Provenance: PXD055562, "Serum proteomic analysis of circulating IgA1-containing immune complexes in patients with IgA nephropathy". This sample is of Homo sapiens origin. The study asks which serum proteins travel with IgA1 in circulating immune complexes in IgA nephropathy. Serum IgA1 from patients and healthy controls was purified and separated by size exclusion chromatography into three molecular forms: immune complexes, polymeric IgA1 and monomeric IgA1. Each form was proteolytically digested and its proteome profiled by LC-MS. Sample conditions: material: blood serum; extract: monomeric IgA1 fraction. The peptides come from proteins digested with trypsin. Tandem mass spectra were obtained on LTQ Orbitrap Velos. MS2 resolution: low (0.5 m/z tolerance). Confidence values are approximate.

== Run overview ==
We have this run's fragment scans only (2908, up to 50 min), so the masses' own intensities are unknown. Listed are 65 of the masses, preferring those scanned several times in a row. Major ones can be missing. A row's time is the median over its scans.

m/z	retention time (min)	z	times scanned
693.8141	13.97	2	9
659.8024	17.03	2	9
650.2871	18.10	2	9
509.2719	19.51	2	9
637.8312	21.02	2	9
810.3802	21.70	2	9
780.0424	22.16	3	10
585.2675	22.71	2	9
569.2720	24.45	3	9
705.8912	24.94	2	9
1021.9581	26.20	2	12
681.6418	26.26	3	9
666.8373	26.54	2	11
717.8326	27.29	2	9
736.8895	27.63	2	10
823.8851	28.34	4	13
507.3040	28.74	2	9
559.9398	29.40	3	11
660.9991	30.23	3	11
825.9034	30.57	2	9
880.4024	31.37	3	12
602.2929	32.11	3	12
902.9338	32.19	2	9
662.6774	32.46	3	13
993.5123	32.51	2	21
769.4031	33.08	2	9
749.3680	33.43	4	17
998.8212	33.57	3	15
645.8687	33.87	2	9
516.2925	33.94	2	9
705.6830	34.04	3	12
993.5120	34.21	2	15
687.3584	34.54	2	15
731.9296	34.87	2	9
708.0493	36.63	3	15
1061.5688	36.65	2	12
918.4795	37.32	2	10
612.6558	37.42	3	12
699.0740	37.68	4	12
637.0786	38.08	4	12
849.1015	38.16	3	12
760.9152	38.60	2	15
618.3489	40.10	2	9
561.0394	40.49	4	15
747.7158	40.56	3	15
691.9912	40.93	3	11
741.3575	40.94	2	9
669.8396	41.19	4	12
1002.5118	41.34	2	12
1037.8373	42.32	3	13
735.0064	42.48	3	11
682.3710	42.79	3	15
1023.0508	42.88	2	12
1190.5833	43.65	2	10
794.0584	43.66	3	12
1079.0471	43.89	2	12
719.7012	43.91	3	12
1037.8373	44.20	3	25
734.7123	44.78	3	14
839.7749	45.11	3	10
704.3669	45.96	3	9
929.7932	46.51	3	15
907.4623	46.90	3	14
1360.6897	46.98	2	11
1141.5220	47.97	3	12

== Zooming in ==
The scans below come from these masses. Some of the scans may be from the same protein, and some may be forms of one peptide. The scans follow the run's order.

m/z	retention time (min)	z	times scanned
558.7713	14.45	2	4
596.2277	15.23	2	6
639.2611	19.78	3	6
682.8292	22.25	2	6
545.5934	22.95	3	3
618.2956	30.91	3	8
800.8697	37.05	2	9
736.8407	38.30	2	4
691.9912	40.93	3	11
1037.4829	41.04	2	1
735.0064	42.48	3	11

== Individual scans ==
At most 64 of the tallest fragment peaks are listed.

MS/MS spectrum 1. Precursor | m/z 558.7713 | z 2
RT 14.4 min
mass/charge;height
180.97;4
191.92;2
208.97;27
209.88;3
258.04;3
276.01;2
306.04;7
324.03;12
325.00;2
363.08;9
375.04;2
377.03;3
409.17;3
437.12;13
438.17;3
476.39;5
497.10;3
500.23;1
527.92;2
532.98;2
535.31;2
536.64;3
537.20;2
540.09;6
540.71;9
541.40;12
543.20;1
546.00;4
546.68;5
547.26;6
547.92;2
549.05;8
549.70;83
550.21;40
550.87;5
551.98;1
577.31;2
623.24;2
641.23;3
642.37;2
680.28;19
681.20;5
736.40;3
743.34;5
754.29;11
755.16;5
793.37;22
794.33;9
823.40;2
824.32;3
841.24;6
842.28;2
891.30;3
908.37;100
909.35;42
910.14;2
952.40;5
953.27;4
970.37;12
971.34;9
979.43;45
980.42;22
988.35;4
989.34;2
Matched peaks: y8 908.37; precursor-H2O 2+ 549.70; y9 979.43; y8 13C 909.35; b2 208.97; y9 13C 980.42; y7 793.37; y6 680.28; b4 437.12; b3 324.03; b9 970.37; b7 754.29; y3 363.08; y7 13C 794.33; b9 13C 971.34; b3-H2O 306.04; b5 540.09; b8 841.24; b9-H2O 952.40; y6 13C 681.20; b7 13C 755.16; b9-H2O 13C 953.27; a2 180.97; b7-H2O 736.40; b6 641.23; b4 13C 438.17; y2-H2O 258.04; y8-NH3 891.30; a4 409.17; b8-H2O 823.40; y5 577.31; b6-H2O 623.24; b8 13C 842.28; b6 13C 642.37
Proposed sequence: HADICTLSEK
Assignment confidence: 99%
Alternatives: none
Protein: Albumin (ALB, P02768)

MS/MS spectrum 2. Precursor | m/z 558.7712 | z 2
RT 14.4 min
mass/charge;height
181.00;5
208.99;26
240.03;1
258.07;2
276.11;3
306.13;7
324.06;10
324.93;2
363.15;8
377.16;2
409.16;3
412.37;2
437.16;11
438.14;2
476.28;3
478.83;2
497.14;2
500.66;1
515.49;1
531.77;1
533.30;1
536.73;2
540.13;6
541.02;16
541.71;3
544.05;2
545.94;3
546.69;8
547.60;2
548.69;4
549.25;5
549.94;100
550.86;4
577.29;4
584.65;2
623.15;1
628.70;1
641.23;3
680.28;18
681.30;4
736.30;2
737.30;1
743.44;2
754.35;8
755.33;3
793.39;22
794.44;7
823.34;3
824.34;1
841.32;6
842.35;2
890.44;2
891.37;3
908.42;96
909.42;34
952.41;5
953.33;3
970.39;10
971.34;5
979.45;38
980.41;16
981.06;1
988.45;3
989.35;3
The same precursor as scan 1 and at about the same time. Recurring here: scan 1's b8, b9, y3, y5, y6, y7, y8 and y9.
Matched peaks: precursor-H2O 2+ 549.94; y8 908.42; y9 979.45; y8 13C 909.42; b2 208.99; y7 793.39; y6 680.28; y9 13C 980.41; b4 437.16; b9 970.39; b3 324.06; y3 363.15; b7 754.35; y7 13C 794.44; b3-H2O 306.13; b8 841.32; b5 540.13; b9 13C 971.34; b9-H2O 952.41; a2 181.00; y6 13C 681.30; y5 577.29; b7 13C 755.33; y8-NH3 891.37; b6 641.23; b8-H2O 823.34; a4 409.16; b9-H2O 13C 953.33; y4 476.28; y2 276.11; b4 13C 438.14; b7-H2O 736.30; b8 13C 842.35; b8-H2O 13C 824.34; b7-H2O 13C 737.30
Proposed sequence: HADICTLSEK
Assignment confidence: 99%
Alternatives: none
Protein: Albumin (ALB, P02768)

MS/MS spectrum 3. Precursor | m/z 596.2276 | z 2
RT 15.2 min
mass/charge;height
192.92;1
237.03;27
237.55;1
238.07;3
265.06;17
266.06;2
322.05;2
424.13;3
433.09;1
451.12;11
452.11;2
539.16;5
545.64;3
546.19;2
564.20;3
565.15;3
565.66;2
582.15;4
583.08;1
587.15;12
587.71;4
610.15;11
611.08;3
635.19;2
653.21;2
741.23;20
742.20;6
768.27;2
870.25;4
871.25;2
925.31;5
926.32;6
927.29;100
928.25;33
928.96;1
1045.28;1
Matched peaks: y9 927.29; y9 13C 928.25; a2 237.03; y7 741.23; b2 265.06; precursor-H2O 2+ 587.15; y6 610.15; b4 451.12; y7 13C 742.20; y5 539.16; y8 870.25; b5 582.15; y6 13C 611.08; y10 2+ 545.64; b5-NH3 565.15; y4 424.13; b5-H2O 564.20; b3 322.05; b6 653.21; b6-H2O 635.19; b4 13C 452.11; b7 768.27; b5 13C 583.08; b4-H2O 433.09; b10 1045.28
Proposed sequence: TYGEMADCCAK
Assignment confidence: 99%
Alternatives: none
Protein: Albumin (ALB, P02768)

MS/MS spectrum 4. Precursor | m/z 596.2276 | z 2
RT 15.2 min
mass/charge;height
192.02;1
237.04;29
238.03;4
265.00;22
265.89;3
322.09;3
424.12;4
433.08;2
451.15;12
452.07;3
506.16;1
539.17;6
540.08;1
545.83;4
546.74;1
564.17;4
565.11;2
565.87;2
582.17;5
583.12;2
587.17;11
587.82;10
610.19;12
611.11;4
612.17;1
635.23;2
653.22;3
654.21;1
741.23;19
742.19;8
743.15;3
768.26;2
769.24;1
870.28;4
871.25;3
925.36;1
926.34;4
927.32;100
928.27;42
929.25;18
Same precursor as scan 3 and at about the same time. The peaks in common include that scan's b7, y4, y5, y6, y7, y8, y9 and y10 2+.
Matched peaks: y9 927.32; y9 13C 928.27; a2 237.04; b2 265.00; y7 741.23; b4 451.15; y6 610.19; precursor-H2O 2+ 587.17; y7 13C 742.19; y5 539.17; b5 582.17; y8 870.28; b5-H2O 564.17; y6 13C 611.11; y10 2+ 545.83; y4 424.12; b4 13C 452.07; b6 653.22; b3 322.09; b8 871.25; b6-H2O 635.23; b7 768.26; b4-H2O 433.08; b5 13C 583.12; b6 13C 654.21; y5 13C 540.08; b7 13C 769.24
Proposed sequence: TYGEMADCCAK
Assignment confidence: 99%
Alternatives: none
Protein: Albumin (ALB, P02768)

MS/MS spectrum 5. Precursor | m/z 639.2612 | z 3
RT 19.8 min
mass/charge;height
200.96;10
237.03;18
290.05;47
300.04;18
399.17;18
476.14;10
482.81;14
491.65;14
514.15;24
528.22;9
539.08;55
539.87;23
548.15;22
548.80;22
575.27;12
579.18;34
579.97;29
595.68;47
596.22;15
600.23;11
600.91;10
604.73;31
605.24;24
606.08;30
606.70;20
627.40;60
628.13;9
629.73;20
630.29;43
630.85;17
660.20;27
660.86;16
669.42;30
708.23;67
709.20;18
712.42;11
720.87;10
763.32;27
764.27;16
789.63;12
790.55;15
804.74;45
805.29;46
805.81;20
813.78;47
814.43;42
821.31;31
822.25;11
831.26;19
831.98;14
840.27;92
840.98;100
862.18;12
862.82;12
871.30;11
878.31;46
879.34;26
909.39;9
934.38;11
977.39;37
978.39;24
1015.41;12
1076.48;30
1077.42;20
Matched peaks: y15 2+ 840.27; y6 708.23; b15 2+ 813.78; y2 290.05; y5 579.18; b11 2+ 604.73; y7 821.31; b12 2+ 669.42; b10 2+ 548.15; y6 13C 709.20; b2 237.03; b9 2+ 491.65; b9-H2O 2+ 482.81; y14 2+ 789.63; y7 13C 822.25; y8 934.38; b16 2+ 871.30; y4 476.14; b13 2+ 720.87
Proposed sequence: VHTECCHGDLLECADDR
Assignment confidence: 99%
Alternatives: none
Protein: Albumin (ALB, P02768)

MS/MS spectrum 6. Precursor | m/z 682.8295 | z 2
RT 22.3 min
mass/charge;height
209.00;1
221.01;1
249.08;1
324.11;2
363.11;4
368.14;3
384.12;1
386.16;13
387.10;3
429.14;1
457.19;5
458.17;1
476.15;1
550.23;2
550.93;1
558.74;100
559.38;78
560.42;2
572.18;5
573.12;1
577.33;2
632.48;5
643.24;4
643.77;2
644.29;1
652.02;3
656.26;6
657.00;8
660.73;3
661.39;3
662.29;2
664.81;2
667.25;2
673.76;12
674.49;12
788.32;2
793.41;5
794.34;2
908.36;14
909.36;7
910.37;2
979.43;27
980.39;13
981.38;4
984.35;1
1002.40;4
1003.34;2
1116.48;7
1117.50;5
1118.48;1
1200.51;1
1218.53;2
Against scan 1, this peptide measures about 248.12 Da heavier. Shared peaks include scan 1's y3, y7, y8 and y9. Moved by the same mass: that scan's b2 to 457.19 (b4 here), b3 to 572.18 (b5 here), b5 to 788.32 (b7 here), b7 to 1002.40 (b9 here), b9 to 1218.53 (b11 here).
Matched peaks: y10 2+ 558.74; y9 979.43; y8 908.36; y9 13C 980.39; b3 386.16; precursor-NH3 2+ 674.49; precursor-H2O 2+ 673.76; y10 1116.48; y8 13C 909.36; b4 457.19; y11 2+ 632.48; y7 793.41; b5 572.18; y10 13C 1117.50; b9 1002.40; y3 363.11; b3 13C 387.10; b3-H2O 368.14; y7 13C 794.34; b11 1218.53; b6-H2O 667.25; b7 788.32; b9 13C 1003.34; b5 13C 573.12; b11-H2O 1200.51
Proposed sequence: TFHADICTLSEK
Assignment confidence: 99%
Alternatives: none
Protein: Albumin (ALB, P02768)

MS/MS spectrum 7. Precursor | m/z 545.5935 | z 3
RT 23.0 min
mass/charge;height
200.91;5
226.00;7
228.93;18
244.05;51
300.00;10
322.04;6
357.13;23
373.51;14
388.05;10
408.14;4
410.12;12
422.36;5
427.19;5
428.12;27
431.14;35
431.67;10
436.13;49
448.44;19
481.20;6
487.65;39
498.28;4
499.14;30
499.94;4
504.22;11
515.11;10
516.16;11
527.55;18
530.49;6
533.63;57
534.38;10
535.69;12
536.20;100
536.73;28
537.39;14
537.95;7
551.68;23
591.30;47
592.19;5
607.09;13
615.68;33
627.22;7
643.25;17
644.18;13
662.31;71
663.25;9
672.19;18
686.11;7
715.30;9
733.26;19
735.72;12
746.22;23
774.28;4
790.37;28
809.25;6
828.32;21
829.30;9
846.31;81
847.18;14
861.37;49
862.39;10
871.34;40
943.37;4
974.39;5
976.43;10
Matched peaks: y7 2+ 436.13; b7 861.37; y7 871.34; y8 2+ 487.65; b7 2+ 431.14; y10 2+ 615.68; y9 2+ 551.68; y11 2+ 672.19; b5-H2O 643.25; b4-NH3 516.16; y6 2+ or b3-NH3 388.05; b7 13C 862.39; y5 627.22; y4-NH3 481.20; y8 974.39; b7-H2O 2+ 422.36; y7-H2O 2+ 427.19; y6 774.28; y4 498.28
Proposed sequence: QYLQQCPFEDHVK
Assignment confidence: 99%
Alternatives: none
Protein: Albumin (ALB, P02768)

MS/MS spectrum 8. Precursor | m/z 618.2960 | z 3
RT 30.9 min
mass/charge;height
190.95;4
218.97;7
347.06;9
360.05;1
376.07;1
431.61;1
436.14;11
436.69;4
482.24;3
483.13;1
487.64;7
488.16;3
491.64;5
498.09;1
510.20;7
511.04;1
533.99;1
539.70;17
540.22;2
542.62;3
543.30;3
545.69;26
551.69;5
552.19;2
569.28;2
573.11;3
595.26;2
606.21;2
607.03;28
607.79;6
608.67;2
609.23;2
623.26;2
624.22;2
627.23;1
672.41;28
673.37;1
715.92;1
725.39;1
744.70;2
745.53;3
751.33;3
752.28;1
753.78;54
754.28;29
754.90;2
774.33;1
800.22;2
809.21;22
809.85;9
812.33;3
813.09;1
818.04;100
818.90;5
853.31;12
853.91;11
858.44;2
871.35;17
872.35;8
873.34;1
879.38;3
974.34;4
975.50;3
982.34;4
Against scan 7, the neutral mass is about 218.11 Da heavier. Shared peaks include scan 7's y7, y7 2+, y8, y8 2+, y9 2+ and y11 2+. Moved by the same mass, divided by the ion's charge: that scan's b7 2+ to 540.22 (b9 2+ here).
Matched peaks: y13 2+ 818.04; y12 2+ 753.78; y11 2+ 672.41; y10-H2O 2+ or y10-NH3 2+ 607.03; y13 3+ 545.69; y13-NH3 2+ or y13-H2O 2+ 809.21; y7 871.35; y14 2+ or y7-H2O 853.31; y7 2+ 436.14; b3 347.06; y7 13C 872.35; b4 510.20; b2 218.97; y8 2+ 487.64; y9 2+ 551.69; b8 2+ 491.64; y8 974.34; a2 190.95; b8 982.34; b6 751.33; b7 879.38; y8 13C 975.50; b9 2+ 540.22; y5-H2O 609.23; b5 623.26; b5-NH3 606.21; b6 13C 752.28; b4 13C 511.04
Proposed sequence: FAQYLQQCPFEDHVK
Assignment confidence: 99%
Alternatives: none
Protein: Albumin (ALB, P02768)

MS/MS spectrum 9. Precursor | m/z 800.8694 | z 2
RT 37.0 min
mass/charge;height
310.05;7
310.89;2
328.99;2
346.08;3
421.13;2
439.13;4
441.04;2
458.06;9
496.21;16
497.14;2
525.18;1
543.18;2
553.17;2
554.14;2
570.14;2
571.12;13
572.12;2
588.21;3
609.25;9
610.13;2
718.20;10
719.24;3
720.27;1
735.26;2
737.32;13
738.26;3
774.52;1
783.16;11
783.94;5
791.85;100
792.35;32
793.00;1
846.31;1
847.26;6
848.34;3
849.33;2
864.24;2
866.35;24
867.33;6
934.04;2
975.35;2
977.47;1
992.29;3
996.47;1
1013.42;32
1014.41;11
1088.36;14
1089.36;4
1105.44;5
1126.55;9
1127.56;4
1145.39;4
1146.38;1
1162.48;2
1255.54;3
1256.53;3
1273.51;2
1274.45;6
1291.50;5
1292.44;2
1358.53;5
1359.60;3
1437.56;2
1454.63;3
Matched peaks: precursor-H2O 2+ 791.85; y8 1013.42; y7 866.35; y4 496.21; b9-NH3 1088.36; b5-NH3 571.12; y6 737.32; y8 13C 1014.41; b6-NH3 718.20; y5 609.25; b4-NH3 458.06; y9 1126.55; y2 310.05; b11-NH3 1274.45; y7 13C 867.33; b7-NH3 847.26; y11 1358.53; b9 1105.44; b11 1291.50; y9 13C 1127.56; y3 439.13; b10-NH3 1145.39; b9-NH3 13C 1089.36; y10 1255.54; y11 13C 1359.60; b5 588.21; b8 992.29; y6 13C 738.26; y10 13C 1256.53; b3 346.08; b11-H2O 1273.51; b3-NH3 328.99; b8-NH3 975.35; y3-H2O 421.13; b5-NH3 13C 572.12; b7 864.24; b10 1162.48; y5 13C 610.13; y4 13C 497.14; b6 735.26; b5-H2O 570.14; b11 13C 1292.44; b7-H2O 846.31; b10-NH3 13C 1146.38
Proposed sequence: QNCELFEQLGEYK
Assignment confidence: 99%
Alternatives: none
Protein: Albumin (ALB, P02768)

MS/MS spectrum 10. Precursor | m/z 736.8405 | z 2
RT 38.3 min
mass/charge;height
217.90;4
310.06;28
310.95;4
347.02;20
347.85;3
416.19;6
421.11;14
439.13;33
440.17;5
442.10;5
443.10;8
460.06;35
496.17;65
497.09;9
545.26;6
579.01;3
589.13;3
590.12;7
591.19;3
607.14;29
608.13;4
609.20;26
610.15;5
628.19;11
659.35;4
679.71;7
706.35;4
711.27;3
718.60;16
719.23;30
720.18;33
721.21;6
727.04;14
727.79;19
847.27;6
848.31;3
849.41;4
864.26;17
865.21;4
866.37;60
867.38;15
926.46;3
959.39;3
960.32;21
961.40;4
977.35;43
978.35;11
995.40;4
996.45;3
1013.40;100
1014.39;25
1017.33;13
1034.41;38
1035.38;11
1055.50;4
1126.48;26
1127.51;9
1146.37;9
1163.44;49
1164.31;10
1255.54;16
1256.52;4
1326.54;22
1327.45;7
Relative to scan 9, the neutral mass is about 128.06 Da lighter. Recurring here: that scan's y2, y3, y4, y5, y7, y8, y9 and y10. Shifted by that mass: scan 9's b3 to 217.90 (b2 here), b5 to 460.06 (b4 here), b6 to 607.14 (b5 here), b8 to 864.26 (b7 here), b9 to 977.35 (b8 here).
Matched peaks: y8 1013.40; y4 496.17; y7 866.37; b10 1163.44; b8 977.35; b9 1034.41; b4 460.06; y3 439.13; b6-NH3 719.23; b5 607.14; y2 310.06; y9 1126.48; y5 609.20; y8 13C 1014.39; b11 1326.54; b8-NH3 960.32; b3 347.02; precursor-H2O 2+ 727.79; b7 864.26; y10 1255.54; y7 13C 867.38; y3-H2O 421.11; b9-NH3 1017.33; y10 2+ 628.19; b8 13C 978.35; b9 13C 1035.38; b10 13C 1164.31; y9 13C 1127.51; b10-NH3 1146.37; y4 13C 497.09; b4-NH3 443.10; b5-NH3 590.12; y11 2+ 679.71; b11 13C 1327.45; b7-NH3 847.27; b4-H2O 442.10; y5 13C 610.15; y3 13C 440.17; b7 13C 865.21; y8-H2O 995.40; y10 13C 1256.52; b8-NH3 13C 961.40; b2 217.90; b5 13C 608.13; y7-NH3 849.41; b5-H2O 589.13; b8-H2O 959.39
Proposed sequence: NCELFEQLGEYK
Assignment confidence: 99%
Alternatives: none
Protein: Albumin (ALB, P02768)

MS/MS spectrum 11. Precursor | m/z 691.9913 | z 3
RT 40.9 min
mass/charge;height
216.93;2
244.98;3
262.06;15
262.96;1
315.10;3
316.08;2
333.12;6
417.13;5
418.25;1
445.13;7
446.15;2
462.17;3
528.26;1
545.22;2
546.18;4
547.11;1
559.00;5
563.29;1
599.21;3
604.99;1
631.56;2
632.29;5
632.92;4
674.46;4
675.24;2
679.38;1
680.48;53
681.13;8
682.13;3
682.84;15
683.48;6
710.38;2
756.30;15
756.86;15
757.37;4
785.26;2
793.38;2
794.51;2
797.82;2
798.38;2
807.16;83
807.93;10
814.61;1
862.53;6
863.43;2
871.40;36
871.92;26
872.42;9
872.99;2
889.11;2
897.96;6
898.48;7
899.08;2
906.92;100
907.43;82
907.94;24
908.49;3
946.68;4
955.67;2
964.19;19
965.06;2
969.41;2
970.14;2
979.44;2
Matched peaks: y16 2+ 906.92; y14 2+ 807.16; y6 680.48; y15 2+ 871.40; y17 2+ 964.19; y12 2+ 682.84; b2 262.06; y13 2+ 756.30; b4-NH3 445.13; b3 333.12; y10 2+ 559.00; b5-NH3 546.18; b3-H2O 315.10; b4 462.17; b2-NH3 244.98; y9 979.44; b4-NH3 13C 446.15; b5-NH3 13C 547.11
Proposed sequence: FNAETFTFHADICTLSEK
Assignment confidence: 99%
Alternatives: none
Protein: Albumin (ALB, P02768)

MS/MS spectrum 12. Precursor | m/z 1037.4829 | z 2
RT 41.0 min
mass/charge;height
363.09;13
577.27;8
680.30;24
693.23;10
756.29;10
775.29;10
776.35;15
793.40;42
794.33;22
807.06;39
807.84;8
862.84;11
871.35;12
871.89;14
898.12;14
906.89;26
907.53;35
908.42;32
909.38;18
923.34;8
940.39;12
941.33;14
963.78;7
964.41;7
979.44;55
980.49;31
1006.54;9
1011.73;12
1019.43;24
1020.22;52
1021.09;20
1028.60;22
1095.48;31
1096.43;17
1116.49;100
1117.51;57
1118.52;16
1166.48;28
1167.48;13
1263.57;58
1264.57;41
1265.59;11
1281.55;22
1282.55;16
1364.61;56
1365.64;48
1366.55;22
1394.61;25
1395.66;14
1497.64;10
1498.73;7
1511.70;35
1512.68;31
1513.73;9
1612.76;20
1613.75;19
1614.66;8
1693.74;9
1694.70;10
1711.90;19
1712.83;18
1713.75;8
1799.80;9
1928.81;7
Same neutral mass as scan 11, in a different charge state and at about the same time. Shared peaks include scan 11's y6, y9, y13 2+, y14 2+, y15 2+, y16 2+ and y17 2+.
Matched peaks: y10 1116.49; y11 1263.57; y10 13C 1117.51; y12 1364.61; y9 979.44; y12 13C 1365.64; y7 793.40; y11 13C 1264.57; y14 2+ 807.06; y13 1511.70; y8 908.42; b9 1095.48; y9 13C 980.49; y13 13C 1512.68; b10 1166.48; y16 2+ 906.89; b12 1394.61; y6 680.30; b11 1281.55; precursor-H2O 2+ 1028.60; y14 1612.76; y14 13C 1613.75; b15 1711.90; y8 13C 909.38; b15 13C 1712.83; b9 13C 1096.43; b11 13C 1282.55; y7-NH3 776.35; b12 13C 1395.66; y15 2+ 871.89; y16-H2O 2+ 898.12; b8-NH3 941.33; y3 363.09; b10 13C 1167.48; b8-H2O 940.39; y7-H2O 775.29; b13 1497.64; y13 2+ 756.29; b6-NH3 693.23; b15-H2O 1693.74; y5 577.27; b13 13C 1498.73; y17 2+ 963.78
Proposed sequence: FNAETFTFHADICTLSEK
Assignment confidence: 99%
Alternatives: none
Protein: Albumin (ALB, P02768)

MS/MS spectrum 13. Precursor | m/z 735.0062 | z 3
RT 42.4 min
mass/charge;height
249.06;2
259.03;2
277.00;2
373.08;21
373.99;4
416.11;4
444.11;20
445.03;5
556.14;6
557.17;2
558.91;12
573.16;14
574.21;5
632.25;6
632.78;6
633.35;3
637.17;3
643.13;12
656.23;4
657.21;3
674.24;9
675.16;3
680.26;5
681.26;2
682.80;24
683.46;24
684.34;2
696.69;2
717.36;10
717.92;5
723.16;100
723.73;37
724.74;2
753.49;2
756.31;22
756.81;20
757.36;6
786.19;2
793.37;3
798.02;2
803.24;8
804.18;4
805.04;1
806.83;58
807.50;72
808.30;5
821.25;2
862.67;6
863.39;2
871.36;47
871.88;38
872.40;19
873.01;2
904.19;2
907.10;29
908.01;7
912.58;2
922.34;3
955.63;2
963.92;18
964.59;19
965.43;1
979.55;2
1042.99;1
Relative to scan 11, this peptide measures about 129.04 Da heavier. Shared peaks include scan 11's y9, y10 2+, y12 2+, y13 2+, y14 2+, y15 2+, y16 2+ and y17 2+.
Matched peaks: y14 2+ 806.83; y15 2+ 871.36; y16 2+ 907.10; y12 2+ 682.80; y13 2+ 756.31; b3-H2O or y10 3+ 373.08; b4-H2O 444.11; b17 2+ 964.59; y17 2+ 963.92; b5-H2O 573.16; y10 2+ 558.91; y17 3+ 643.13; y11 2+ 632.25; y6 680.26; b4-H2O 13C 445.03; y7 793.37; b8-H2O 922.34; b7-H2O 821.25; y9 979.55; y6 13C 681.26
Proposed sequence: EFNAETFTFHADICTLSEK
Assignment confidence: 99%
Alternatives: none
Protein: Albumin (ALB, P02768)

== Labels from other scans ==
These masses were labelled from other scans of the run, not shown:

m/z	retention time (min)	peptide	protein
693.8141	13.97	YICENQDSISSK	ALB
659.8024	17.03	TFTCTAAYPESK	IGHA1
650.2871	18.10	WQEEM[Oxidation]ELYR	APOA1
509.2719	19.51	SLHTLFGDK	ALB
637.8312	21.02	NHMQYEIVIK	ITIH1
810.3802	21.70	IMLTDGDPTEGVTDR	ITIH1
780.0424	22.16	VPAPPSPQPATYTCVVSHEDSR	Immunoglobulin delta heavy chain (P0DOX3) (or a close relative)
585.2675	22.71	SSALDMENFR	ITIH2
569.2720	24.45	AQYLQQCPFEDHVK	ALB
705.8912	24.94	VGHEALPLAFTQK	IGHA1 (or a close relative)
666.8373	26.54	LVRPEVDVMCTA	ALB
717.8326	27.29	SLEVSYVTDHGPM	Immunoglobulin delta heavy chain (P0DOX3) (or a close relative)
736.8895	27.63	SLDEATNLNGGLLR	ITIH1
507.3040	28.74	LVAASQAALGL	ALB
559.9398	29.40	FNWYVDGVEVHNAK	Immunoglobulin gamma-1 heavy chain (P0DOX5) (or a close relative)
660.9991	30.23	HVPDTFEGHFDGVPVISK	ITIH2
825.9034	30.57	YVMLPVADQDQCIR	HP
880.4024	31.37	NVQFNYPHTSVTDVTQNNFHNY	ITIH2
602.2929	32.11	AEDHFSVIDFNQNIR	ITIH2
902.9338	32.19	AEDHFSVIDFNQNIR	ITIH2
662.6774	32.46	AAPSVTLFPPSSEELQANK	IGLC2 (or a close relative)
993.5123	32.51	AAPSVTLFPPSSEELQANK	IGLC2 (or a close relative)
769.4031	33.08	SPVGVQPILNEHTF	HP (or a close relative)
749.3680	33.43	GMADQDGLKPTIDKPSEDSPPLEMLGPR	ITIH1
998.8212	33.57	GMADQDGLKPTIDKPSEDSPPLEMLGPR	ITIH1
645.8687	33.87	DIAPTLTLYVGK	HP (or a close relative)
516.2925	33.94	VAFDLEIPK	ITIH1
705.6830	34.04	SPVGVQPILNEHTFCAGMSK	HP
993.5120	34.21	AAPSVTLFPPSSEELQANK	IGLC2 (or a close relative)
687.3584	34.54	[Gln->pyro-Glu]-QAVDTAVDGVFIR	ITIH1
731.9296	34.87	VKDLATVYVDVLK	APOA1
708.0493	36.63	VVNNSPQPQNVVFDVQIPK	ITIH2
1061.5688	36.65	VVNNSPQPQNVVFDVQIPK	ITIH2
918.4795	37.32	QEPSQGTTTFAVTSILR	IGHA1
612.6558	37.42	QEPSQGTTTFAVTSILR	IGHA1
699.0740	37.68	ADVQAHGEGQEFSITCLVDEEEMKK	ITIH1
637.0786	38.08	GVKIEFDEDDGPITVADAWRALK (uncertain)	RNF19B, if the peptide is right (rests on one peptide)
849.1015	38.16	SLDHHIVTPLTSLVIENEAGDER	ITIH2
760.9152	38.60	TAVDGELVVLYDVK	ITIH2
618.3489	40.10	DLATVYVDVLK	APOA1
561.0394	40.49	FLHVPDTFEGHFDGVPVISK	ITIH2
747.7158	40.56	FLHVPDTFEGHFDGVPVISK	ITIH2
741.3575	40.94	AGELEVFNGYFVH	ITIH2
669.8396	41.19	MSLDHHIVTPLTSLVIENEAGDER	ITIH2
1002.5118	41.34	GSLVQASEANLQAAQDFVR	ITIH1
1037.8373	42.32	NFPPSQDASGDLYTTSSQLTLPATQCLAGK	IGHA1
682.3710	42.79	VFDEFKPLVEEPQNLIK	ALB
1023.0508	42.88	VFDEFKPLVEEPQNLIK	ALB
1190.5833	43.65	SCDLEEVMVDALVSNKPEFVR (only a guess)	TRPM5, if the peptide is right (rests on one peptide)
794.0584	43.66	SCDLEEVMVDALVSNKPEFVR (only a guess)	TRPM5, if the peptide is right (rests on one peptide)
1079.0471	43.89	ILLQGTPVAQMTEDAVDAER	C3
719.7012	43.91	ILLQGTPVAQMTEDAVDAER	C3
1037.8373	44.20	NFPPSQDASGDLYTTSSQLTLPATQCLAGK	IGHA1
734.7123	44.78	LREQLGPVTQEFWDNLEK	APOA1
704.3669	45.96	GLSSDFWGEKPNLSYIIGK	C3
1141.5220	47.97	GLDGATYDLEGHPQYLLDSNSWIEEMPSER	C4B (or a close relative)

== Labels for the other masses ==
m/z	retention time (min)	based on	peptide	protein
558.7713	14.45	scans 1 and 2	HADICTLSEK	ALB
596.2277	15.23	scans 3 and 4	TYGEMADCCAK	ALB
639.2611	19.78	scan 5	VHTECCHGDLLECADDR	ALB
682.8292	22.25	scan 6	TFHADICTLSEK	ALB
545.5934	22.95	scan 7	QYLQQCPFEDHVK	ALB
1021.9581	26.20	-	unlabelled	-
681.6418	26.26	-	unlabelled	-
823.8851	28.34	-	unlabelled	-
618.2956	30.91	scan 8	FAQYLQQCPFEDHVK	ALB
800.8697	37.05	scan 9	QNCELFEQLGEYK	ALB
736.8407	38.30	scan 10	NCELFEQLGEYK	ALB
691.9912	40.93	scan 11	FNAETFTFHADICTLSEK	ALB
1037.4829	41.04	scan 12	FNAETFTFHADICTLSEK	ALB
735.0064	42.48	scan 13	EFNAETFTFHADICTLSEK	ALB
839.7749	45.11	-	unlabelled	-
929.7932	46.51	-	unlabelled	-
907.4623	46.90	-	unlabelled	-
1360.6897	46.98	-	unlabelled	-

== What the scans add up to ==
- Scans 1, 2, 3, 4, 5, 6, 7, 8, 9, 10, 11, 12 and 13: 10 peptides of Albumin (ALB, P02768). These scans cover residues 51-65, 107-117, 265-281, 414-426 and 525-543 of its 609 residues.